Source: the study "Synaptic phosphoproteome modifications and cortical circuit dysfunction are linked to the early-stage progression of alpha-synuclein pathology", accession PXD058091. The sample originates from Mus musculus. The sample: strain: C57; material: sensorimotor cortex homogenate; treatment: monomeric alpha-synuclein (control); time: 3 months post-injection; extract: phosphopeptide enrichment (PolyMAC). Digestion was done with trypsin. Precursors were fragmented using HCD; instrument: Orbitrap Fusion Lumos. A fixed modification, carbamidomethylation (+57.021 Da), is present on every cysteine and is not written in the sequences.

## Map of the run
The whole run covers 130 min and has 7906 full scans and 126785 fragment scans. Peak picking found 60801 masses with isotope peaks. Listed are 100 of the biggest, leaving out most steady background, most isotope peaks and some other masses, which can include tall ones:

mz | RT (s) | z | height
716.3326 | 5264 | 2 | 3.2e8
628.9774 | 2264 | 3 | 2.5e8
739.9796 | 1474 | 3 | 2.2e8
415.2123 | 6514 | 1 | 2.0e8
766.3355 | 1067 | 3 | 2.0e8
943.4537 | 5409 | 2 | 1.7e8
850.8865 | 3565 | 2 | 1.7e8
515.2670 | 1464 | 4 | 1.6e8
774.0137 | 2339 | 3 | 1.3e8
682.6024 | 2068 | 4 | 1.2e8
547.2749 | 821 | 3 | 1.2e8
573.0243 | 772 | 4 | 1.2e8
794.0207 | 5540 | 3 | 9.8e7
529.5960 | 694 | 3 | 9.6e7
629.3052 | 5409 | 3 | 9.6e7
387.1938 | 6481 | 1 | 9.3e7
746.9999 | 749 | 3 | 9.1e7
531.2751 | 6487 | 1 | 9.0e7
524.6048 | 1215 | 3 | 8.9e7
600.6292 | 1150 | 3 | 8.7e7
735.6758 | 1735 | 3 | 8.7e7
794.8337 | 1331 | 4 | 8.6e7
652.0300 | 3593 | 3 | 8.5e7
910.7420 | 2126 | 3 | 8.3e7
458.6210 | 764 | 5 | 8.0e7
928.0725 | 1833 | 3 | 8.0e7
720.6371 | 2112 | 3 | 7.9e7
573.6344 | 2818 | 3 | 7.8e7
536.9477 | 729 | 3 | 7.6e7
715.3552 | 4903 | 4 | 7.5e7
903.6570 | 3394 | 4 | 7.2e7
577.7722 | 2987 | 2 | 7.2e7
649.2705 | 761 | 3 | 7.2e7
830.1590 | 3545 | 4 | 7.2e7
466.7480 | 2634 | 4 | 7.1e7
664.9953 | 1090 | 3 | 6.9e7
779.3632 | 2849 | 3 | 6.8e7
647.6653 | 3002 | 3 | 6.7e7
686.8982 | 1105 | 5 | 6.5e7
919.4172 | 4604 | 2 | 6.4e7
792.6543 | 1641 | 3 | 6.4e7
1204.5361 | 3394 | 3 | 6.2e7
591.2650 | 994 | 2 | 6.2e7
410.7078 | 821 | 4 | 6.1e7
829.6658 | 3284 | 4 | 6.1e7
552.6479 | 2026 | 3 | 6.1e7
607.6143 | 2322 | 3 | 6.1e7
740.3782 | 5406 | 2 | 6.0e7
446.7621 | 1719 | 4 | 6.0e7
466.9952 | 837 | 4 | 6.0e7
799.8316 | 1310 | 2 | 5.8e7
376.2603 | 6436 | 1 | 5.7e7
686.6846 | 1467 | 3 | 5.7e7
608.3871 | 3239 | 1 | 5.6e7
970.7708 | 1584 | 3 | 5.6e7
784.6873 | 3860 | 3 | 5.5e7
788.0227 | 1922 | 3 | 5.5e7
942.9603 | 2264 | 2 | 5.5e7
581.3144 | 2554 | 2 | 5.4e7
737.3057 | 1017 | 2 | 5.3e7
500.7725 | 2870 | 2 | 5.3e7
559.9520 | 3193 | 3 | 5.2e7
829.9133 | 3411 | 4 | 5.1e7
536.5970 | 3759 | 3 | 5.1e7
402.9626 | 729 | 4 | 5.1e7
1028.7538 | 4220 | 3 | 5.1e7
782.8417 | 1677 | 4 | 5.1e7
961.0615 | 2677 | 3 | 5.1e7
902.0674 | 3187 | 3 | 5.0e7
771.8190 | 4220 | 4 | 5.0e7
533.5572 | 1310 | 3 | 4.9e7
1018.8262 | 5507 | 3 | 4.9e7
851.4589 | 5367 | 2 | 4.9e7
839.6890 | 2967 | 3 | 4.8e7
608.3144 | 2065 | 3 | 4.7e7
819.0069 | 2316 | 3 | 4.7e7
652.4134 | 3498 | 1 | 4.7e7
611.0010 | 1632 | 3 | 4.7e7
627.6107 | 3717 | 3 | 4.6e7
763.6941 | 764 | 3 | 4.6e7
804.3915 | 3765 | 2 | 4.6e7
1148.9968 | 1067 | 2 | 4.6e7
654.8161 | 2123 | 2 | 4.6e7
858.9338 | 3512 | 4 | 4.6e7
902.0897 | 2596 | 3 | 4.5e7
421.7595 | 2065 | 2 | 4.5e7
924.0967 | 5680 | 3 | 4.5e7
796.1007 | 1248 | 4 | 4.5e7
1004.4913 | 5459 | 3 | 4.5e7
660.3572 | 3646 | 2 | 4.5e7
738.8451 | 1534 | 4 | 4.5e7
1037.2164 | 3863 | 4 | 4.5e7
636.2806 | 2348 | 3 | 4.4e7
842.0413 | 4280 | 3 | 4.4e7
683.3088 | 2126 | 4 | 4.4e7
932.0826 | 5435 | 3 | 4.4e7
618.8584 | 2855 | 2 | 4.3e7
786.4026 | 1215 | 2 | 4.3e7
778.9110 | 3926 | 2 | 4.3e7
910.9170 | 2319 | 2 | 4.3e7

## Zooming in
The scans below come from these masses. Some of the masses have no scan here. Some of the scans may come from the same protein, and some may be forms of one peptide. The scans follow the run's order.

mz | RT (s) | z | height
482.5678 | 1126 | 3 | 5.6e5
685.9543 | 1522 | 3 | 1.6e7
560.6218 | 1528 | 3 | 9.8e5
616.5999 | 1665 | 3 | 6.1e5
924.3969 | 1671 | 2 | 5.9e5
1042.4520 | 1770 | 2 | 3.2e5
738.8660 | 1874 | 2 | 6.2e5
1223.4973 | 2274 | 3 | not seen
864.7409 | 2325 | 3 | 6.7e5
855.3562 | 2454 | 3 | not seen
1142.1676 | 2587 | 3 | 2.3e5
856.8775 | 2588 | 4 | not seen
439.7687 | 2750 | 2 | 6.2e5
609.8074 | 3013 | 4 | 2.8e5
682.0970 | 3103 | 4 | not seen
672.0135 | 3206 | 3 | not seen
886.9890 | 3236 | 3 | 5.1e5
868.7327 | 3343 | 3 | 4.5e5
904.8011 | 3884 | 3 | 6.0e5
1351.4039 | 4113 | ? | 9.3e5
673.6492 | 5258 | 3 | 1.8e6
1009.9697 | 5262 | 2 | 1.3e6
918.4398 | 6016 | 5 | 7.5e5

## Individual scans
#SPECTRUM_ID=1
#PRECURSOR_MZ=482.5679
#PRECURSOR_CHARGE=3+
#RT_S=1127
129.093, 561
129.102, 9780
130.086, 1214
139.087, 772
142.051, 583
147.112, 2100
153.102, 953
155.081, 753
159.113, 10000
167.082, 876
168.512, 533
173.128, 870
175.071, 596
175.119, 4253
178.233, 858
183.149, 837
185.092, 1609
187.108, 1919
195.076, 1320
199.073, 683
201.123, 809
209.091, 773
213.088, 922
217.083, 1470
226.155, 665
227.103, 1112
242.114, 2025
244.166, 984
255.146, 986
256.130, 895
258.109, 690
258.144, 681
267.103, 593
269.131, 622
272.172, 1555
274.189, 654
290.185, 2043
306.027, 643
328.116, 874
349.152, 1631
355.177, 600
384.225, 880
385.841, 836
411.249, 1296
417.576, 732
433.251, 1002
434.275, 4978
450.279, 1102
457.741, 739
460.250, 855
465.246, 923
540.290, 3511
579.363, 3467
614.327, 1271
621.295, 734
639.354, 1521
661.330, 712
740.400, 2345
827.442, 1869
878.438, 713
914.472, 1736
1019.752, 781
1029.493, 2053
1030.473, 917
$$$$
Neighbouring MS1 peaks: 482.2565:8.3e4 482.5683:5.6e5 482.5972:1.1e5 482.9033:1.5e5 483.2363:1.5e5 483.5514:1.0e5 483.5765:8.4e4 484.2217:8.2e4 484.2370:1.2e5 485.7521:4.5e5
Rank 1: SVETDSSTVEHVR
ID confidence: high, 99%
Assigned peaks:
* 175.119 = y1
* 274.189 = y2
* 411.249 = y3
* 540.290 = y4
* 639.354 = y5
* 740.400 = y6
* 827.442 = y7
* 914.472 = y8
* 457.741 = y8^2
* 1029.493 = y9
* 187.108 = b2
* 621.295 = y11-18^2
* 159.113 = a2
* 465.246 = int(VEHV)

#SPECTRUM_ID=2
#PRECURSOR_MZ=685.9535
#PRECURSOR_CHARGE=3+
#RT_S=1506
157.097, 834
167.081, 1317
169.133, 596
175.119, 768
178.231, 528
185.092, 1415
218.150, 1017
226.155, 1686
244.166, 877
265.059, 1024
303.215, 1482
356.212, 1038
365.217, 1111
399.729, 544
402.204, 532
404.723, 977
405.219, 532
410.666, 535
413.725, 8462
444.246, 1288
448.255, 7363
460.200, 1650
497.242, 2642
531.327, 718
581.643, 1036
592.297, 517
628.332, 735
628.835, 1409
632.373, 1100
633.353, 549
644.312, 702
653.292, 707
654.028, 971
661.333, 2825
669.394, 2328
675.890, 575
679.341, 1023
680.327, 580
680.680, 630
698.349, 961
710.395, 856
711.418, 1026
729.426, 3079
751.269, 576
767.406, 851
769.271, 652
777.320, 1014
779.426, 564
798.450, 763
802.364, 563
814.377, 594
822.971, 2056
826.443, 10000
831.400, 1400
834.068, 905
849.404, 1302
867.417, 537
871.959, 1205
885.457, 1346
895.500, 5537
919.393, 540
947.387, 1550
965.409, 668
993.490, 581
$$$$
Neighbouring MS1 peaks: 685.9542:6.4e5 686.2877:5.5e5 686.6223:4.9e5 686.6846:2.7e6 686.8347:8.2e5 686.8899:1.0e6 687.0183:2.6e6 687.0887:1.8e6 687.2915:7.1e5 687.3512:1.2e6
Rank 1: T[Phospho]S[Phospho]SKESSPVPS[Phospho]PTLDRK
ID confidence: very low, 20%
Lower-ranked matches: TS[Phospho]S[Phospho]KESSPVPS[Phospho]PTLDRK - very low, 20%; T[Phospho]SS[Phospho]KESSPVPS[Phospho]PTLDRK - very low, 20%; T[Phospho]SSKESS[Phospho]PVPS[Phospho]PTLDRK - very low, 10%
Too few site-determining ions to place the modification firmly.
Assigned peaks under the best match:
* 303.215 = y2
* 531.327 = y4
* 632.373 = y5
* 729.426 = y6
* 365.217 = y6^2
* 993.490 = y8
* 497.242 = y8^2
* 711.418 = y6-18
* 356.212 = y6-18^2
* 798.450 = y7-98
* 399.729 = y7-98^2
* 895.500 = y8-98
* 448.255 = y8-98^2
* 633.353 = y12-98^2
* 769.271 = b7-98
* 965.409 = b9-98
* 653.292 = precursor-98^3

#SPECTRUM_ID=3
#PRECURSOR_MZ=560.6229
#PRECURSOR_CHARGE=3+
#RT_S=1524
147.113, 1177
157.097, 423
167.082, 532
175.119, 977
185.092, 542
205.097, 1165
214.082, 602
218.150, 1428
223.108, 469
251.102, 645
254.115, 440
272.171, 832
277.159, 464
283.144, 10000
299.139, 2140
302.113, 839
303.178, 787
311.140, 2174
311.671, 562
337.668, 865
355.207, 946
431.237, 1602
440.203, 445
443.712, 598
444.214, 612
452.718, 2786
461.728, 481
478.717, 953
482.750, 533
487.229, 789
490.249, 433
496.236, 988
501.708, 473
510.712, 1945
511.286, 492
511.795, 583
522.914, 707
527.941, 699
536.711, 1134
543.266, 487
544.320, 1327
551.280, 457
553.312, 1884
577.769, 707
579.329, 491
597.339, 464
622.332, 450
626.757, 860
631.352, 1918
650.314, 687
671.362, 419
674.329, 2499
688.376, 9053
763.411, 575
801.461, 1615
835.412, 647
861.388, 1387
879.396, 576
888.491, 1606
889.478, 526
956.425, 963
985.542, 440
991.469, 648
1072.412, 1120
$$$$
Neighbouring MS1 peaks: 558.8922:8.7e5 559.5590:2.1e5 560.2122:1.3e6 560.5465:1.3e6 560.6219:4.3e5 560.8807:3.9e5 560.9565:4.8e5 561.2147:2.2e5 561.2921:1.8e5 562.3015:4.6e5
Rank 1: KKS[Phospho]PSSPSLGSLQQR
ID confidence: low, 45%
Lower-ranked matches: KKSPSS[Phospho]PSLGSLQQR - low, 40%; KKSPS[Phospho]SPSLGSLQQR - very low, 10%
Too few site-determining ions to place the modification firmly.
Assigned peaks under the best match:
* 175.119 = y1
* 303.178 = y2
* 431.237 = y3
* 544.320 = y4
* 631.352 = y5
* 688.376 = y6
* 801.461 = y7
* 888.491 = y8
* 985.542 = y9
* 879.396 = b8
* 440.203 = b8^2
* 597.339 = b6-98
* 861.388 = b8-18

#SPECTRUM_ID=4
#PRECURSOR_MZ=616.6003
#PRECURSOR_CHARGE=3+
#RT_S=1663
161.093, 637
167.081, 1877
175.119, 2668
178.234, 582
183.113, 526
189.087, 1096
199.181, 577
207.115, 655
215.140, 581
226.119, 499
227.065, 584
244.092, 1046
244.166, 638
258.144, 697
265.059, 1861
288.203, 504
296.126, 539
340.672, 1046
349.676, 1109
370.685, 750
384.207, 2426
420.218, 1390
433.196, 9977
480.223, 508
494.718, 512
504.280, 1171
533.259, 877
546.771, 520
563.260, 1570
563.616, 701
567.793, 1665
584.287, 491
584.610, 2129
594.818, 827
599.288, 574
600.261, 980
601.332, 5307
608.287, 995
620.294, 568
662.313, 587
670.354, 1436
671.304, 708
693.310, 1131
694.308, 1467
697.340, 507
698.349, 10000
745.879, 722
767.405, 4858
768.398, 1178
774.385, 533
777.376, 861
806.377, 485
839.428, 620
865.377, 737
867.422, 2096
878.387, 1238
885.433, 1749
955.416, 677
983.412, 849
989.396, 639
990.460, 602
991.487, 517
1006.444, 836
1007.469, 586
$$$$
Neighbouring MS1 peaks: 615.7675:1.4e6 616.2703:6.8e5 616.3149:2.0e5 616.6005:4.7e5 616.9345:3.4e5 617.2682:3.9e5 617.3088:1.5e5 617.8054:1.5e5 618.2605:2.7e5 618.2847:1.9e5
Rank 1: TSSKESS[Phospho]PVPS[Phospho]PTLDR
ID confidence: fairly high, 95%
Assigned peaks:
* 175.119 = y1
* 504.280 = y4
* 601.332 = y5
* 865.377 = y7
* 433.196 = y7^2
* 189.087 = b2
* 533.259 = b5
* 620.294 = b6
* 983.412 = b9
* 670.354 = y6-98
* 767.405 = y7-98
* 384.207 = y7-98^2
* 885.433 = b9-98
* 161.093 = a2
* 955.416 = a9

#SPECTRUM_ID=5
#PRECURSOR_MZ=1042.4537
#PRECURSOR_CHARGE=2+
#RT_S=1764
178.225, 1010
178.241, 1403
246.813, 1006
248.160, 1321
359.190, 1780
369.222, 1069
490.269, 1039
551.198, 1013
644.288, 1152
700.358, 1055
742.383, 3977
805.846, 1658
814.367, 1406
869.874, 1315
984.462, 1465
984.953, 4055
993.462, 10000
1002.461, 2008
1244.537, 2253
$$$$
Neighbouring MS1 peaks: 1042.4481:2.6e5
Rank 1: IMGFHRPGSGS[Phospho]EEENQTK
ID confidence: low, 45%
Lower-ranked matches: IMGFHRPGS[Phospho]GSEEENQTK - low, 45%
Too few site-determining ions to place the modification firmly.
Assigned peaks under the best match:
* 248.160 = y2
* 490.269 = y4
* 551.198 = y9^2
* 742.383 = b6
* 359.190 = y3-17
* 1244.537 = y12-98
* 805.846 = b15-98^2
* 869.874 = b16-98^2
* 993.462 = precursor-98^2

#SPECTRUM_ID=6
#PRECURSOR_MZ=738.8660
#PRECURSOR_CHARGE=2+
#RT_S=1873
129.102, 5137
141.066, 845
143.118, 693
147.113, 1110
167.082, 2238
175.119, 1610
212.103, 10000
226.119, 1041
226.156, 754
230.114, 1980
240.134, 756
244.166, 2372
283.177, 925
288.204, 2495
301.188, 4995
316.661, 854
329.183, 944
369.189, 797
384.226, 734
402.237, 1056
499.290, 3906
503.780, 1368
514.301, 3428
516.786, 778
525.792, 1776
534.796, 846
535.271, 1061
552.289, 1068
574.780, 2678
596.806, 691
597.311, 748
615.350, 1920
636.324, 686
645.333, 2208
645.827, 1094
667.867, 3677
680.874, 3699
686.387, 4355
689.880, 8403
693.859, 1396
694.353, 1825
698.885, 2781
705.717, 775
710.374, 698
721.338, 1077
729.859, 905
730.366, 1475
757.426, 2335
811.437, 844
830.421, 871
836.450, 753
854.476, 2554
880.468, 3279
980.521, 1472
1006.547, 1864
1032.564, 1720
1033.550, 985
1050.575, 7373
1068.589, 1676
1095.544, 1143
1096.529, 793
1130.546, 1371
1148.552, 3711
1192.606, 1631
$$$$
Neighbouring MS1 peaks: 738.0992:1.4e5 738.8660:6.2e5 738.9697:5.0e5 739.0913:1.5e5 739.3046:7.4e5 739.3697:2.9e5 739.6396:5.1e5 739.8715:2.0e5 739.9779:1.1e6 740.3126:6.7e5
Rank 1: GTAVPQRTS[Phospho]PTGPK
ID confidence: fairly high, 95%
Assigned peaks:
* 147.113 = y1
* 244.166 = y2
* 301.188 = y3
* 402.237 = y4
* 499.290 = y5
* 1148.552 = y10
* 574.780 = y10^2
* 230.114 = b3
* 329.183 = b4
* 811.437 = b8
* 129.102 = y1-18
* 226.156 = y2-18
* 283.177 = y3-18
* 384.226 = y4-18
* 1050.575 = y10-98
* 1130.546 = y10-18
* 525.792 = y10-98^2
* 141.066 = b2-18
* 212.103 = b3-18
* 880.468 = b9-98
* 689.880 = precursor-98^2
* 729.859 = precursor-18^2
* 226.119 = int(PQ)
* 730.366 = precursor-18^2 isotope

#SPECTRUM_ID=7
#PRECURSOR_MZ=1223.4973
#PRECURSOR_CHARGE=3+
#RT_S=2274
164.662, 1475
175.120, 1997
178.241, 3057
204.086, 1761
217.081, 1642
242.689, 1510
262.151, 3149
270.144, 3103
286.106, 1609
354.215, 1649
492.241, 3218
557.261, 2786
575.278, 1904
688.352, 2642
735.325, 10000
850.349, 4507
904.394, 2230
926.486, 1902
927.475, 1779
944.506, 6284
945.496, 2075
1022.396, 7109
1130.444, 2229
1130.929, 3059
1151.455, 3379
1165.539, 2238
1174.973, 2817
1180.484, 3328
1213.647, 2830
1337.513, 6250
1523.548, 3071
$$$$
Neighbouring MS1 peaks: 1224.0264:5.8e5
Rank 1: LSESSALKQPATPTAAES[Phospho]S[Phospho]EGEGEEGDDGGETESR
ID confidence: very low, 35%
Lower-ranked matches: LSESSALKQPATPT[Phospho]AAESS[Phospho]EGEGEEGDDGGETESR - very low, 20%; LSESSALKQPATPT[Phospho]AAES[Phospho]SEGEGEEGDDGGETESR - very low, 15%; LSESSALKQPAT[Phospho]PTAAESS[Phospho]EGEGEEGDDGGETESR - very low, 5%
Too few site-determining ions to place the modification firmly.
Assigned peaks under the best match:
* 175.120 = y1
* 262.151 = y2
* 492.241 = y4
* 735.325 = y7
* 850.349 = y8
* 1022.396 = y10
* 1151.455 = y11
* 1337.513 = y13
* 1523.548 = y15
* 575.278 = b6
* 688.352 = b7
* 944.506 = b9
* 1213.647 = b12
* 557.261 = b6-18
* 926.486 = b9-18
* 927.475 = b9-17
* 217.081 = int(SE)
* 270.144 = int(PAT)
* 354.215 = int(KQP)

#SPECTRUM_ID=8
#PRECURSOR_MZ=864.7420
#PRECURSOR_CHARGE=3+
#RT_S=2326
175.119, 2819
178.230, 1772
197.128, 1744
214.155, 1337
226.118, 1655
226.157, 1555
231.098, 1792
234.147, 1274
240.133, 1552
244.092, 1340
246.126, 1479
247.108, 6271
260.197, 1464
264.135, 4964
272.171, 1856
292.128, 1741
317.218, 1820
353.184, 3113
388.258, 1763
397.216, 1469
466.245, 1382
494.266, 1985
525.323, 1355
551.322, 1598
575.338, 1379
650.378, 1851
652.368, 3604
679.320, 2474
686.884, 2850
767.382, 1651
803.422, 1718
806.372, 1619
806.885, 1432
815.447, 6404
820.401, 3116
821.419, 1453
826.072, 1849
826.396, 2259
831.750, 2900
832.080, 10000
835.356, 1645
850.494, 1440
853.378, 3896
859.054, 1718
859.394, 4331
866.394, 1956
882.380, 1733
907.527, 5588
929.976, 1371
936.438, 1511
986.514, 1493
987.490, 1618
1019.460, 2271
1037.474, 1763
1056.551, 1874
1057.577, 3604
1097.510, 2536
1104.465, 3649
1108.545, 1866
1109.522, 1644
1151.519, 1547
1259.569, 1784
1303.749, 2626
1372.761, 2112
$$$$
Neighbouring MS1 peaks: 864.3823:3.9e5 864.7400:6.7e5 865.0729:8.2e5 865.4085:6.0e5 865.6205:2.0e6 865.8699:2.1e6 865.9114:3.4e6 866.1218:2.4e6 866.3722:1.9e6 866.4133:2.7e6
Rank 1: QYTEDNDQKS[Phospho]PGNKGSLVYAGIK
ID confidence: high, 98%
Assigned peaks:
* 260.197 = y2
* 317.218 = y3
* 388.258 = y4
* 551.322 = y5
* 650.378 = y6
* 850.494 = y8
* 907.527 = y9
* 575.338 = y11^2
* 1303.749 = y13
* 652.368 = y13^2
* 292.128 = b2
* 1372.761 = y14-98
* 686.884 = y14-98^2
* 1104.465 = b9-18
* 866.394 = b16-98^2
* 264.135 = a2
* 832.080 = precursor-98^3
* 859.054 = precursor-17^3
* 397.216 = int(PGNK)
* 859.394 = precursor-17^3 isotope

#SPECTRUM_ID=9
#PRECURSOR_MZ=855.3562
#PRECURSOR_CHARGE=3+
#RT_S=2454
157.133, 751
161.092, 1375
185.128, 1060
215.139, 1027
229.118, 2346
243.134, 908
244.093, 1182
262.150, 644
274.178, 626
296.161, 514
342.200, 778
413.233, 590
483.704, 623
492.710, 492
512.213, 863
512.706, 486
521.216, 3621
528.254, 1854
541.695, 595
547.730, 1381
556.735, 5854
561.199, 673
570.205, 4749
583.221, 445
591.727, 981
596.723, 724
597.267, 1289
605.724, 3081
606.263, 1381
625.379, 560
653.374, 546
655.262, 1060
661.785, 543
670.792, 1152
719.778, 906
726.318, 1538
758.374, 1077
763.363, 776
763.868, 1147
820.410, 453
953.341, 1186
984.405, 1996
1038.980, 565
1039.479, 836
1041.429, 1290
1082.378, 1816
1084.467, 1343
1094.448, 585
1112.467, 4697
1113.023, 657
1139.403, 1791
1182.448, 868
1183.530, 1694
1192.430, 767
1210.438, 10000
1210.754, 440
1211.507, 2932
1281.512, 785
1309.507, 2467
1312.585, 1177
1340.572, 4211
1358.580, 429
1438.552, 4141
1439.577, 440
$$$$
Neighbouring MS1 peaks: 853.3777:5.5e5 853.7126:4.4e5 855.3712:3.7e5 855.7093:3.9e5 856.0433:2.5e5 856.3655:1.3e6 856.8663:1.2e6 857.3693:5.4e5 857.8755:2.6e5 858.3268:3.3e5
Rank 1: no confident match

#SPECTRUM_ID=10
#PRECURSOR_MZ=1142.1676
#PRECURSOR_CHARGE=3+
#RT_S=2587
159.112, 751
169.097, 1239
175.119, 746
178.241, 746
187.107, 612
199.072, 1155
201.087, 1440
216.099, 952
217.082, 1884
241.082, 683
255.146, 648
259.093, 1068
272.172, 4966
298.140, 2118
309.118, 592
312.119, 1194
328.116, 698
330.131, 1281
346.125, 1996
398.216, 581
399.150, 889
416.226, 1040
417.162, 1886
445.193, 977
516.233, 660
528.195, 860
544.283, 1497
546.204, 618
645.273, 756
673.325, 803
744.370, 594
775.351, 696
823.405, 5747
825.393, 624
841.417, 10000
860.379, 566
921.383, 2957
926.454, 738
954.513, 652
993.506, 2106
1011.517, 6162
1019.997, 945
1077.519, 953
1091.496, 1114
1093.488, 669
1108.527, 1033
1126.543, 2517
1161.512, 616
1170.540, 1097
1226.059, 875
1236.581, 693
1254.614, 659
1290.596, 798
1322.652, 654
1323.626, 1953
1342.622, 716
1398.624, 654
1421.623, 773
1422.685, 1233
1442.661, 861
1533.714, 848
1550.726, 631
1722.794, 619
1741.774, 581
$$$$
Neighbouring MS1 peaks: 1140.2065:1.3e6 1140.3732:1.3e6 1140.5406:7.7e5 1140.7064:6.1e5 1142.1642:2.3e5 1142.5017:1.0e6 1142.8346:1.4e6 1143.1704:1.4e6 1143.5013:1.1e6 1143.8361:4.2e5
Rank 1: VSEEAESQQWDTSKGDQVS[Phospho]QNGLPAEQGSPR
ID confidence: low, 60%
Lower-ranked matches: VSEEAESQQWDTS[Phospho]KGDQVSQNGLPAEQGSPR - very low, 15%; VSEEAES[Phospho]QQWDTSKGDQVSQNGLPAEQGSPR - very low, 10%; VSEEAESQQWDT[Phospho]SKGDQVSQNGLPAEQGSPR - very low, 10%
Too few site-determining ions to place the modification firmly.
Assigned peaks under the best match:
* 175.119 = y1
* 272.172 = y2
* 416.226 = y4
* 544.283 = y5
* 673.325 = y6
* 744.370 = y7
* 841.417 = y8
* 954.513 = y9
* 1011.517 = y10
* 187.107 = b2
* 445.193 = b4
* 516.233 = b5
* 645.273 = b6
* 255.146 = y2-17
* 398.216 = y4-18
* 823.405 = y8-18
* 993.506 = y10-18
* 1108.527 = y11-17
* 1236.581 = y12-17
* 1322.652 = y13-98
* 169.097 = b2-18
* 298.140 = b3-18
* 159.112 = a2
* 199.072 = int(SE-18)
* 201.087 = int(EA)
* 216.099 = int(SQ)
* 217.082 = int(SE)
* 241.082 = int(EE-18)
* 259.093 = int(EE)
* 312.119 = int(EEA-18)
* 328.116 = int(SEE-18)
* 330.131 = int(EEA)
* 346.125 = int(SEE)
* 417.162 = int(SEEA)

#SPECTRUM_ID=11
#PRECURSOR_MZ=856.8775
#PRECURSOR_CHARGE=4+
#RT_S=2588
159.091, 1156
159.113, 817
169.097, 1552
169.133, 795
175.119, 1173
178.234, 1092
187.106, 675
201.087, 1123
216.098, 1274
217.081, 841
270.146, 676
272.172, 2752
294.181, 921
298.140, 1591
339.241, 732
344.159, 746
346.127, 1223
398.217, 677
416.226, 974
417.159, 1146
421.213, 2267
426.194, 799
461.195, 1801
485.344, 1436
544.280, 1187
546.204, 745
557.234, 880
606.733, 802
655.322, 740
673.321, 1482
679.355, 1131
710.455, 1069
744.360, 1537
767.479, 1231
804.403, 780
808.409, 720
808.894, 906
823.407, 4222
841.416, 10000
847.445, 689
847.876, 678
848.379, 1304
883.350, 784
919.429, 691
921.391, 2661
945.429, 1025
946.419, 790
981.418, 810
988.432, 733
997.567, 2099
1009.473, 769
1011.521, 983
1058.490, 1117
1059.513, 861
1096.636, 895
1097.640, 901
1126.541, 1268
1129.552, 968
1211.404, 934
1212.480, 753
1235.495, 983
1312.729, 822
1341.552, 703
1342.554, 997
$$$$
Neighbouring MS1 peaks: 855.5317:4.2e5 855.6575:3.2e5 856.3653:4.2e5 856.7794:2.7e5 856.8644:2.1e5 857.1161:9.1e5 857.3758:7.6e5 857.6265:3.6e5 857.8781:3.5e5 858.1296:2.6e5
Rank 1: VSEEAESQQWDTSKGDQVS[Phospho]QNGLPAEQGSPR
ID confidence: very low, 25%
Lower-ranked matches: VSEEAESQQWDTS[Phospho]KGDQVSQNGLPAEQGSPR - very low, 25%; VSEEAESQQWDT[Phospho]SKGDQVSQNGLPAEQGSPR - very low, 15%; VSEEAES[Phospho]QQWDTSKGDQVSQNGLPAEQGSPR - very low, 15%
Too few site-determining ions to place the modification firmly.
Assigned peaks under the best match:
* 175.119 = y1
* 272.172 = y2
* 416.226 = y4
* 544.280 = y5
* 673.321 = y6
* 744.360 = y7
* 841.416 = y8
* 421.213 = y8^2
* 1011.521 = y10
* 187.106 = b2
* 988.432 = b9
* 398.217 = y4-18
* 655.322 = y6-18
* 823.407 = y8-18
* 1009.473 = y19-17^2
* 169.097 = b2-18
* 298.140 = b3-18
* 159.113 = a2
* 201.087 = int(EA)
* 216.098 = int(SQ)
* 217.081 = int(SE)
* 346.127 = int(SEE)
* 417.159 = int(SEEA)
* 159.091 = Imm-W

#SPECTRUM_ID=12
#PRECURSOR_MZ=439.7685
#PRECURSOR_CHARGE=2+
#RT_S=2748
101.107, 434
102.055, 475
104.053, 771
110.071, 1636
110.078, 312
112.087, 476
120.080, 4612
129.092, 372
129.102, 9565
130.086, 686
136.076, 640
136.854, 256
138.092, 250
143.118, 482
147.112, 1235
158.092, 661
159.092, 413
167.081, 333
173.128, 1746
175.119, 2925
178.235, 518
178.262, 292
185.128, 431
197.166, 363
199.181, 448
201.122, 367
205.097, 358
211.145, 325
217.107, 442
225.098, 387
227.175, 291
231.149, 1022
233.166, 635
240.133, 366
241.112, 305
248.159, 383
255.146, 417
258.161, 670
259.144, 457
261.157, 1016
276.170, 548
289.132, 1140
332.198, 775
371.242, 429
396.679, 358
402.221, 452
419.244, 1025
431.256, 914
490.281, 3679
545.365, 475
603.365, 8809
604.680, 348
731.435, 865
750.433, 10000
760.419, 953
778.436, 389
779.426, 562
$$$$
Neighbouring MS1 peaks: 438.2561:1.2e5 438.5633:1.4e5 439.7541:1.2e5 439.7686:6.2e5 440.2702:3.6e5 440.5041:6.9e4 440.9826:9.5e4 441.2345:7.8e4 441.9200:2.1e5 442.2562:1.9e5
Rank 1: KFLALMR
ID confidence: high, 99%
Assigned peaks:
* 175.119 = y1
* 419.244 = y3
* 490.281 = y4
* 603.365 = y5
* 750.433 = y6
* 276.170 = b2
* 158.092 = y1-17
* 289.132 = y2-17
* 402.221 = y3-17
* 258.161 = b2-18
* 259.144 = b2-17
* 371.242 = b3-18
* 101.107 = a1
* 431.256 = precursor-17^2
* 185.128 = int(LA)
* 332.198 = int(FLA)
* 104.053 = Imm-M
* 112.087 = Imm-R-17
* 120.080 = Imm-F

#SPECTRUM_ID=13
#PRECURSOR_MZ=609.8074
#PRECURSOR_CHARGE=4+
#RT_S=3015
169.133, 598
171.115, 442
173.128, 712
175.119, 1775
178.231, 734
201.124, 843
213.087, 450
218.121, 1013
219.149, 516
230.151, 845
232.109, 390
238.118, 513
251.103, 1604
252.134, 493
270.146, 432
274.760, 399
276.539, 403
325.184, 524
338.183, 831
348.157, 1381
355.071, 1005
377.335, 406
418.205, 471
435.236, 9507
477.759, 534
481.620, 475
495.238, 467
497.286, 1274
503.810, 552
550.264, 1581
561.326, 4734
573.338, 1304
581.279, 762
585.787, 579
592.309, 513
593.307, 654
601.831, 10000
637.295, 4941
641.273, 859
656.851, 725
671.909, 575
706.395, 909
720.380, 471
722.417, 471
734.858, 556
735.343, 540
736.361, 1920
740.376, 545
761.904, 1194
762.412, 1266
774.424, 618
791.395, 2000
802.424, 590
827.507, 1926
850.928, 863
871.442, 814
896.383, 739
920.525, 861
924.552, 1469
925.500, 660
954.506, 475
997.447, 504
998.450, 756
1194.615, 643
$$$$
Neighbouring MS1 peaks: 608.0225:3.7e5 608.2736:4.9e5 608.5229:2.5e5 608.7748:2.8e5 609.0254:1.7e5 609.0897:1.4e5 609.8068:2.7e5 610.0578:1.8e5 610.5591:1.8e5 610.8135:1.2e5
Rank 1: VTKPNLTKPPS[Phospho]PVTCVSDPYR
ID confidence: medium, 70%
Lower-ranked matches: VTKPNLT[Phospho]KPPSPVTCVSDPYR - very low, 25%
Too few site-determining ions to place the modification firmly.
Assigned peaks under the best match:
* 175.119 = y1
* 338.183 = y2
* 435.236 = y3
* 218.121 = y3^2
* 550.264 = y4
* 637.295 = y5
* 736.361 = y6
* 997.447 = y8
* 201.124 = b2
* 720.380 = b13^2
* 850.928 = b15^2
* 418.205 = y3-17
* 573.338 = b11-98^2
* 761.904 = b14-18^2
* 173.128 = a2
* 762.412 = b14-18^2 isotope

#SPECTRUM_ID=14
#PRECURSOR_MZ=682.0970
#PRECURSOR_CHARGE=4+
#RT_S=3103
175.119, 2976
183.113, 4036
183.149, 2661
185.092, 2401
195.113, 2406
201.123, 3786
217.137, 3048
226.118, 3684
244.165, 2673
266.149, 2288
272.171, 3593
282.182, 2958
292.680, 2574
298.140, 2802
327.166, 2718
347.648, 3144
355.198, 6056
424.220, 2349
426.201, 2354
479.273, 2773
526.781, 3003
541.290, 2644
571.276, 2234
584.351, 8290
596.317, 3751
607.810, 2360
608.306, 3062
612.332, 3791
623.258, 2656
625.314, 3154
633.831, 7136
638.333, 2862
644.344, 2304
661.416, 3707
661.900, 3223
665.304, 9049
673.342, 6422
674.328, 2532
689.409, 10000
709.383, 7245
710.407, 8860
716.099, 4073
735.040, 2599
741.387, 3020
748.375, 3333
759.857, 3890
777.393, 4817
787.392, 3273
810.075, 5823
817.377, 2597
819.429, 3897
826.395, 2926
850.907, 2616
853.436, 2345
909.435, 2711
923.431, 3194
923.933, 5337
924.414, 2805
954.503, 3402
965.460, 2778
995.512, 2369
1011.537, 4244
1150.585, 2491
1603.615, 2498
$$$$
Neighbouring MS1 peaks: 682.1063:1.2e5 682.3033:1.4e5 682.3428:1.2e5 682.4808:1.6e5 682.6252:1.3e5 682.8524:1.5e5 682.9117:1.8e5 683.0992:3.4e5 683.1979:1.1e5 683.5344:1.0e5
Rank 1: no confident match

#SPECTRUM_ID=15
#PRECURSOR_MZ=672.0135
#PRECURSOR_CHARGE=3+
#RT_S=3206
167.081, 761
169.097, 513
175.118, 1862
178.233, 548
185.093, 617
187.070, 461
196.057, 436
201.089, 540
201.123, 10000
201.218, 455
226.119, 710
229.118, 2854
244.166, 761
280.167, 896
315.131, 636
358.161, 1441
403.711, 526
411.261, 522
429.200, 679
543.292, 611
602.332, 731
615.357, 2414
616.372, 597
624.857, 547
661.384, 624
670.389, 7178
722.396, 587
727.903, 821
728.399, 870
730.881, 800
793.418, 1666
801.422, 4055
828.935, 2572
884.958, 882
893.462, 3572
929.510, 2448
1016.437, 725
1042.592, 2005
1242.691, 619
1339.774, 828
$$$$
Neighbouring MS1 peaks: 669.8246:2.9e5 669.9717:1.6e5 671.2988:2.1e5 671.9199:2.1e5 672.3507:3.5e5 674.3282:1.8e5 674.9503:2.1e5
Rank 1: DIEAMDPSILKGEPASGKR
ID confidence: high, 99%
Assigned peaks:
* 175.118 = y1
* 615.357 = y6
* 801.422 = y8
* 929.510 = y9
* 1042.592 = y10
* 1339.774 = y13
* 670.389 = y13^2
* 727.903 = y14^2
* 793.418 = y15^2
* 828.935 = y16^2
* 893.462 = y17^2
* 229.118 = b2
* 358.161 = b3
* 429.200 = b4
* 661.384 = y13-18^2
* 884.958 = y17-17^2
* 201.123 = a2
* 167.081 = int(PS-18)
* 169.097 = int(PA)
* 185.093 = int(PS)
* 187.070 = int(GE)
* 201.089 = int(EA)
* 411.261 = int(PSIL)
* 728.399 = y14^2 isotope

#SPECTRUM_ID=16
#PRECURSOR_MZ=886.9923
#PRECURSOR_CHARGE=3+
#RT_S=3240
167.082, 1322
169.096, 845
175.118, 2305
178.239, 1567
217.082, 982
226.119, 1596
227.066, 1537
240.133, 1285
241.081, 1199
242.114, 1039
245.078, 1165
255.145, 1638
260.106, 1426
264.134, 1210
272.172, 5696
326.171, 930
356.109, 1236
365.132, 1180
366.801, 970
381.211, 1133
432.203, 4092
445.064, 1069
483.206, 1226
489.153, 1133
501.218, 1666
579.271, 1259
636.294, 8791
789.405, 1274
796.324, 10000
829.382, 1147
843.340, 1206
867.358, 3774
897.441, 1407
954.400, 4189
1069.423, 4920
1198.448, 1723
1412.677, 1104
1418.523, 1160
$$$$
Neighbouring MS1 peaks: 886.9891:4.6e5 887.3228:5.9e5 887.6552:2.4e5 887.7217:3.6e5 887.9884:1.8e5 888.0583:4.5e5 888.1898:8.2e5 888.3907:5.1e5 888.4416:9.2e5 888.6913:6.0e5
Rank 1: VCGPSSS[Phospho]FGEEDEEDSACGFCPR
ID confidence: very low, 30%
Lower-ranked matches: VCGPS[Phospho]SSFGEEDEEDSACGFCPR - very low, 30%; VCGPSS[Phospho]SFGEEDEEDSACGFCPR - very low, 25%
Too few site-determining ions to place the modification firmly.
Assigned peaks under the best match:
* 175.118 = y1
* 272.172 = y2
* 432.203 = y3
* 579.271 = y4
* 636.294 = y5
* 796.324 = y6
* 867.358 = y7
* 954.400 = y8
* 1069.423 = y9
* 1198.448 = y10
* 260.106 = b2
* 501.218 = b5
* 255.145 = y2-17
* 483.206 = b5-18
* 217.082 = int(ED-28)
* 227.066 = int(ED-18)
* 242.114 = int(GPS)
* 245.078 = int(ED)

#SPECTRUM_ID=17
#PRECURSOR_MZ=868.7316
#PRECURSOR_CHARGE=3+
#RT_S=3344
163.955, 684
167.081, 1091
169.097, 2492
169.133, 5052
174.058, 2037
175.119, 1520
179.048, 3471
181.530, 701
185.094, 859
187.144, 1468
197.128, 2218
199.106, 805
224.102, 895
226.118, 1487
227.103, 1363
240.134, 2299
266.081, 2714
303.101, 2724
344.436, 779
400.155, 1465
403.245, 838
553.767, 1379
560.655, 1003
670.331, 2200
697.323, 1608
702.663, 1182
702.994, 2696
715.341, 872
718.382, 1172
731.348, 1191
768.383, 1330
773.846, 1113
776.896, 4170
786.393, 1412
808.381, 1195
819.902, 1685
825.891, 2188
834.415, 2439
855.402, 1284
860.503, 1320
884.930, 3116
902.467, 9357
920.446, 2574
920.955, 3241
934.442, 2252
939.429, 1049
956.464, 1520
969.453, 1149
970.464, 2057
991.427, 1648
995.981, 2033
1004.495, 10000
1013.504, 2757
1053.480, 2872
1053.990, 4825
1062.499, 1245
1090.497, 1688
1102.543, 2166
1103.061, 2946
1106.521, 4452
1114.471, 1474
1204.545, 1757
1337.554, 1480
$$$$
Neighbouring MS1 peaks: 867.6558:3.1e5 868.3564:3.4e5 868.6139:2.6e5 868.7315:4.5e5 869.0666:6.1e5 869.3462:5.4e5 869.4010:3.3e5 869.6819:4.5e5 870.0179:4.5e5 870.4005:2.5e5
Rank 1: [Acetyl]-MEPVPAATDGGERPAT[Phospho]PSGLSASQR
ID confidence: fairly high, 90%
Assigned peaks:
* 175.119 = y1
* 718.382 = y7
* 902.467 = y9
* 825.891 = y16^2
* 969.453 = y19^2
* 1053.480 = y21^2
* 174.058 = b1
* 303.101 = b2
* 400.155 = b3
* 776.896 = y16-98^2
* 834.415 = y17-98^2
* 884.930 = y18-98^2
* 920.446 = y19-98^2
* 1004.495 = y21-98^2
* 1102.543 = y23-98^2
* 240.134 = int(PAA)
* 920.955 = y19-98^2 isotope
* 1053.990 = y21^2 isotope

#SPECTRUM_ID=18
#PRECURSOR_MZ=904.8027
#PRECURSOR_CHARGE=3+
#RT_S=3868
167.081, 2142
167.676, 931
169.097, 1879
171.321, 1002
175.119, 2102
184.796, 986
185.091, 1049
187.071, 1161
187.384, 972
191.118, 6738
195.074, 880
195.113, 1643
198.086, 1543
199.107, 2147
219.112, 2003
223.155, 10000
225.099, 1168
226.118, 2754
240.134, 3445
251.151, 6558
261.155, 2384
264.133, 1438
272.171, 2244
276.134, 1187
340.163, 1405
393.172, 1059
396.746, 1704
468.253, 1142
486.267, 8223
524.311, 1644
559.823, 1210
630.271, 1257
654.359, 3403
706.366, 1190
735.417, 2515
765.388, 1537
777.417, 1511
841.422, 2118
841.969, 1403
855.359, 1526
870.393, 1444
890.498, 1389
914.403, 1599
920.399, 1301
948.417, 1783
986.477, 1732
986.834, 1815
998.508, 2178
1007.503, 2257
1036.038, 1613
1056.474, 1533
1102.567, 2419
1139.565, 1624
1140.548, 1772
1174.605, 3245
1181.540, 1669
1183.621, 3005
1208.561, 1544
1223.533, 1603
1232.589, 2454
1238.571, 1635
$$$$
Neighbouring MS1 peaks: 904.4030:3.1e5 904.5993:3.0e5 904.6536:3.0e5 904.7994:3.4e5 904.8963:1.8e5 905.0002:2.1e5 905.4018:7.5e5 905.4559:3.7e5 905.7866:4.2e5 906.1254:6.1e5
Rank 1: none found

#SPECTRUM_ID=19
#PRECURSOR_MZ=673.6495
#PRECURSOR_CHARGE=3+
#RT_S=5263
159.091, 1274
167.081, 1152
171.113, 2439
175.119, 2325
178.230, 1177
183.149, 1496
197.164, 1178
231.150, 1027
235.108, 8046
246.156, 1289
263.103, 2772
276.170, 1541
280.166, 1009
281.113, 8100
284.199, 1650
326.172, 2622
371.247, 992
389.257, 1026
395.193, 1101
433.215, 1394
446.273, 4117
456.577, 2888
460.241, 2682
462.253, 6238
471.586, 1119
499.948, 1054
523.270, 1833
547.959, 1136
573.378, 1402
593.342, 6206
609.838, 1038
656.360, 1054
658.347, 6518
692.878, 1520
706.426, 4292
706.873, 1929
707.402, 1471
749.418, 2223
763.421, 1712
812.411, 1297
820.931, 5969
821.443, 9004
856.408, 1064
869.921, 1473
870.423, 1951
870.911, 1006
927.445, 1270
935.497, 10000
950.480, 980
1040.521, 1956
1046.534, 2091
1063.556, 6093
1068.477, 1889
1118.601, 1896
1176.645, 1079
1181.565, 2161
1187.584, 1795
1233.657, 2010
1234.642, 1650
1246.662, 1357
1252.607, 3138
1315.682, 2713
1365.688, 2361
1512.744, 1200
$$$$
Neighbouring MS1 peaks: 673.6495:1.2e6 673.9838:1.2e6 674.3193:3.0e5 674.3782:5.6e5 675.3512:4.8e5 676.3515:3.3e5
Rank 1: KFLALMREEGAS[Phospho]PLDFD
ID confidence: high, 99%
Assigned peaks:
* 281.113 = y2
* 276.170 = b2
* 389.257 = b3
* 573.378 = b5
* 1118.601 = b9
* 1246.662 = b11
* 812.411 = b14^2
* 869.921 = b15^2
* 263.103 = y2-18
* 371.247 = b3-18
* 1315.682 = b12-98
* 658.347 = b12-98^2
* 706.873 = b13-98^2
* 763.421 = b14-98^2
* 820.931 = b15-98^2
* 326.172 = int(PLD)
* 870.423 = b15^2 isotope
Likely also present: IGLIQFCLSAPK, charge 2, m/z 673.88; its peaks: b2 171.113, b3 284.199, y8 950.480, y9 1063.556, y10 1176.645

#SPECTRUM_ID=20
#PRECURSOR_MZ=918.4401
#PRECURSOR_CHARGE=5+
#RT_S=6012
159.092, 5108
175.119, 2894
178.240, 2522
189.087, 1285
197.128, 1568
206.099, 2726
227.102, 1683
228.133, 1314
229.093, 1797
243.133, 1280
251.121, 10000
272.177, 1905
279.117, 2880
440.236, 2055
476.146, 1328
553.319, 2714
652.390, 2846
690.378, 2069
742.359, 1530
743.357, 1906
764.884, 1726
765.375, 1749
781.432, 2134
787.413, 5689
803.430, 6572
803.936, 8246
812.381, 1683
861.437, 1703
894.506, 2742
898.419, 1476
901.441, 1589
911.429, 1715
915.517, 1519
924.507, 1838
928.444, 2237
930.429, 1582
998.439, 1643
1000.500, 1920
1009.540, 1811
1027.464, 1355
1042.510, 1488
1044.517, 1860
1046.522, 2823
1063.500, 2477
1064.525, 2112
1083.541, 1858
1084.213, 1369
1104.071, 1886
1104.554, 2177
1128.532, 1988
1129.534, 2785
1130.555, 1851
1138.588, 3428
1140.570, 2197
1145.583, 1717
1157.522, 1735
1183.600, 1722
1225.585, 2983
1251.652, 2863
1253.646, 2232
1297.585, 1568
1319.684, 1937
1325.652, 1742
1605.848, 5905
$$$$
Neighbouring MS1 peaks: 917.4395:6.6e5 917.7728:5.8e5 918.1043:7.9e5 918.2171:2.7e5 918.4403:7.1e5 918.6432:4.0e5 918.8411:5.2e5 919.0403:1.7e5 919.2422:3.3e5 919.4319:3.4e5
Rank 1: MFSEADACELWIDEKEQWLNN[Deamidated]MQIPEKLEDLEVIQHR
ID confidence: very low, 35%
Lower-ranked matches: MFSEADACELWIDEKEQWLN[Deamidated]NMQIPEKLEDLEVIQHR - very low, 35%; MFSEADACELWIDEKEQWLNNMQ[Deamidated]IPEKLEDLEVIQHR - very low, 10%; MFSEADACELWIDEKEQWLNNMQIPEKLEDLEVIQHR at M+1 - very low, 5%
Assigned peaks under the best match:
* 175.119 = y1
* 440.236 = y3
* 553.319 = y4
* 652.390 = y5
* 781.432 = y6
* 894.506 = y7
* 1009.540 = y8
* 1138.588 = y9
* 1251.652 = y10
* 690.378 = y11^2
* 1605.848 = y13
* 803.430 = y13^2
* 1104.071 = y18^2
* 1253.646 = y20^2
* 1083.541 = y26^3
* 1145.583 = y27^3
* 279.117 = b2
* 251.121 = a2
* 227.102 = int(PE)
* 228.133 = int(LN)
* 243.133 = int(EL)
* 476.146 = int(DACE)
* 159.092 = Imm-W
* 803.936 = y13^2 isotope

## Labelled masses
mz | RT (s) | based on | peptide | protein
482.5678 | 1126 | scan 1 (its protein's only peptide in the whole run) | SVETDSSTVEHVR | Cyfip2 (rests on one peptide)
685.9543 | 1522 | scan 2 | T[Phospho]S[Phospho]SKESSPVPS[Phospho]PTLDRK (only a guess) | Sptbn1, if the peptide is right
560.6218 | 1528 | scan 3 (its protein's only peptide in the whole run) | KKS[Phospho]PSSPSLGSLQQR (site uncertain) | Clip3 (rests on one peptide)
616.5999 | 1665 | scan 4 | TSSKESS[Phospho]PVPS[Phospho]PTLDR | Sptbn1
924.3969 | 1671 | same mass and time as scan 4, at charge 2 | TSSKESS[Phospho]PVPS[Phospho]PTLDR | Sptbn1
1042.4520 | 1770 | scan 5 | IMGFHRPGSGS[Phospho]EEENQTK (site uncertain) | Camlg
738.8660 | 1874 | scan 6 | GTAVPQRTS[Phospho]PTGPK | Mapre3
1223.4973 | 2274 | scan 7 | LSESSALKQPATPTAAES[Phospho]S[Phospho]EGEGEEGDDGGETESR (only a guess) | Wrnip1, if the peptide is right
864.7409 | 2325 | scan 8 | QYTEDNDQKS[Phospho]PGNKGSLVYAGIK | Mios
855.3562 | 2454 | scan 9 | unknown | -
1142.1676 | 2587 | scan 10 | VSEEAESQQWDTSKGDQVS[Phospho]QNGLPAEQGSPR (site uncertain) | Sptbn1
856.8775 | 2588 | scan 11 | VSEEAESQQWDTSKGDQVS[Phospho]QNGLPAEQGSPR (site uncertain) | Sptbn1
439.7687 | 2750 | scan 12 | KFLALMR | Nsf
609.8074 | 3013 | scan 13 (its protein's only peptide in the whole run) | VTKPNLTKPPS[Phospho]PVTCVSDPYR (site uncertain) | Tut7 (rests on one peptide)
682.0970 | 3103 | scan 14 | unknown | -
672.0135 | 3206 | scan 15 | DIEAMDPSILKGEPASGKR | Nsf
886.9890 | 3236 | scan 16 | VCGPSSS[Phospho]FGEEDEEDSACGFCPR (site uncertain) | Ddhd1
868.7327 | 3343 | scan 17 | [Acetyl]-MEPVPAATDGGERPAT[Phospho]PSGLSASQR | Camlg
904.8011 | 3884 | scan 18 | unknown | -
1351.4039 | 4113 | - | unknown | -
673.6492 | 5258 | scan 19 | KFLALMREEGAS[Phospho]PLDFD | Nsf
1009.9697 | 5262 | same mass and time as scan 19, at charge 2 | KFLALMREEGAS[Phospho]PLDFD | Nsf
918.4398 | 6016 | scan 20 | MFSEADACELWIDEKEQWLNN[Deamidated]MQIPEKLEDLEVIQHR (modification uncertain) | Sptbn1

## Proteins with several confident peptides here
- Scans 4, 10, 11 and 20: 3 peptides of Spectrin beta chain, non-erythrocytic 1 (Sptbn1, Q62261). These scans cover residues 854-890, 2109-2139 and 2158-2173 of its 2363 residues. Scan 2 may belong here too.
- Scans 5 and 17: 2 peptides of Guided entry of tail-anchored proteins factor CAMLG (Camlg, P49070). These scans cover residues 1-25 and 45-62 of its 294 residues.
- Scans 12, 15 and 19: 3 peptides of Vesicle-fusing ATPase (Nsf, P46460). These scans cover residues 151-169 and 728-744 of its 744 residues.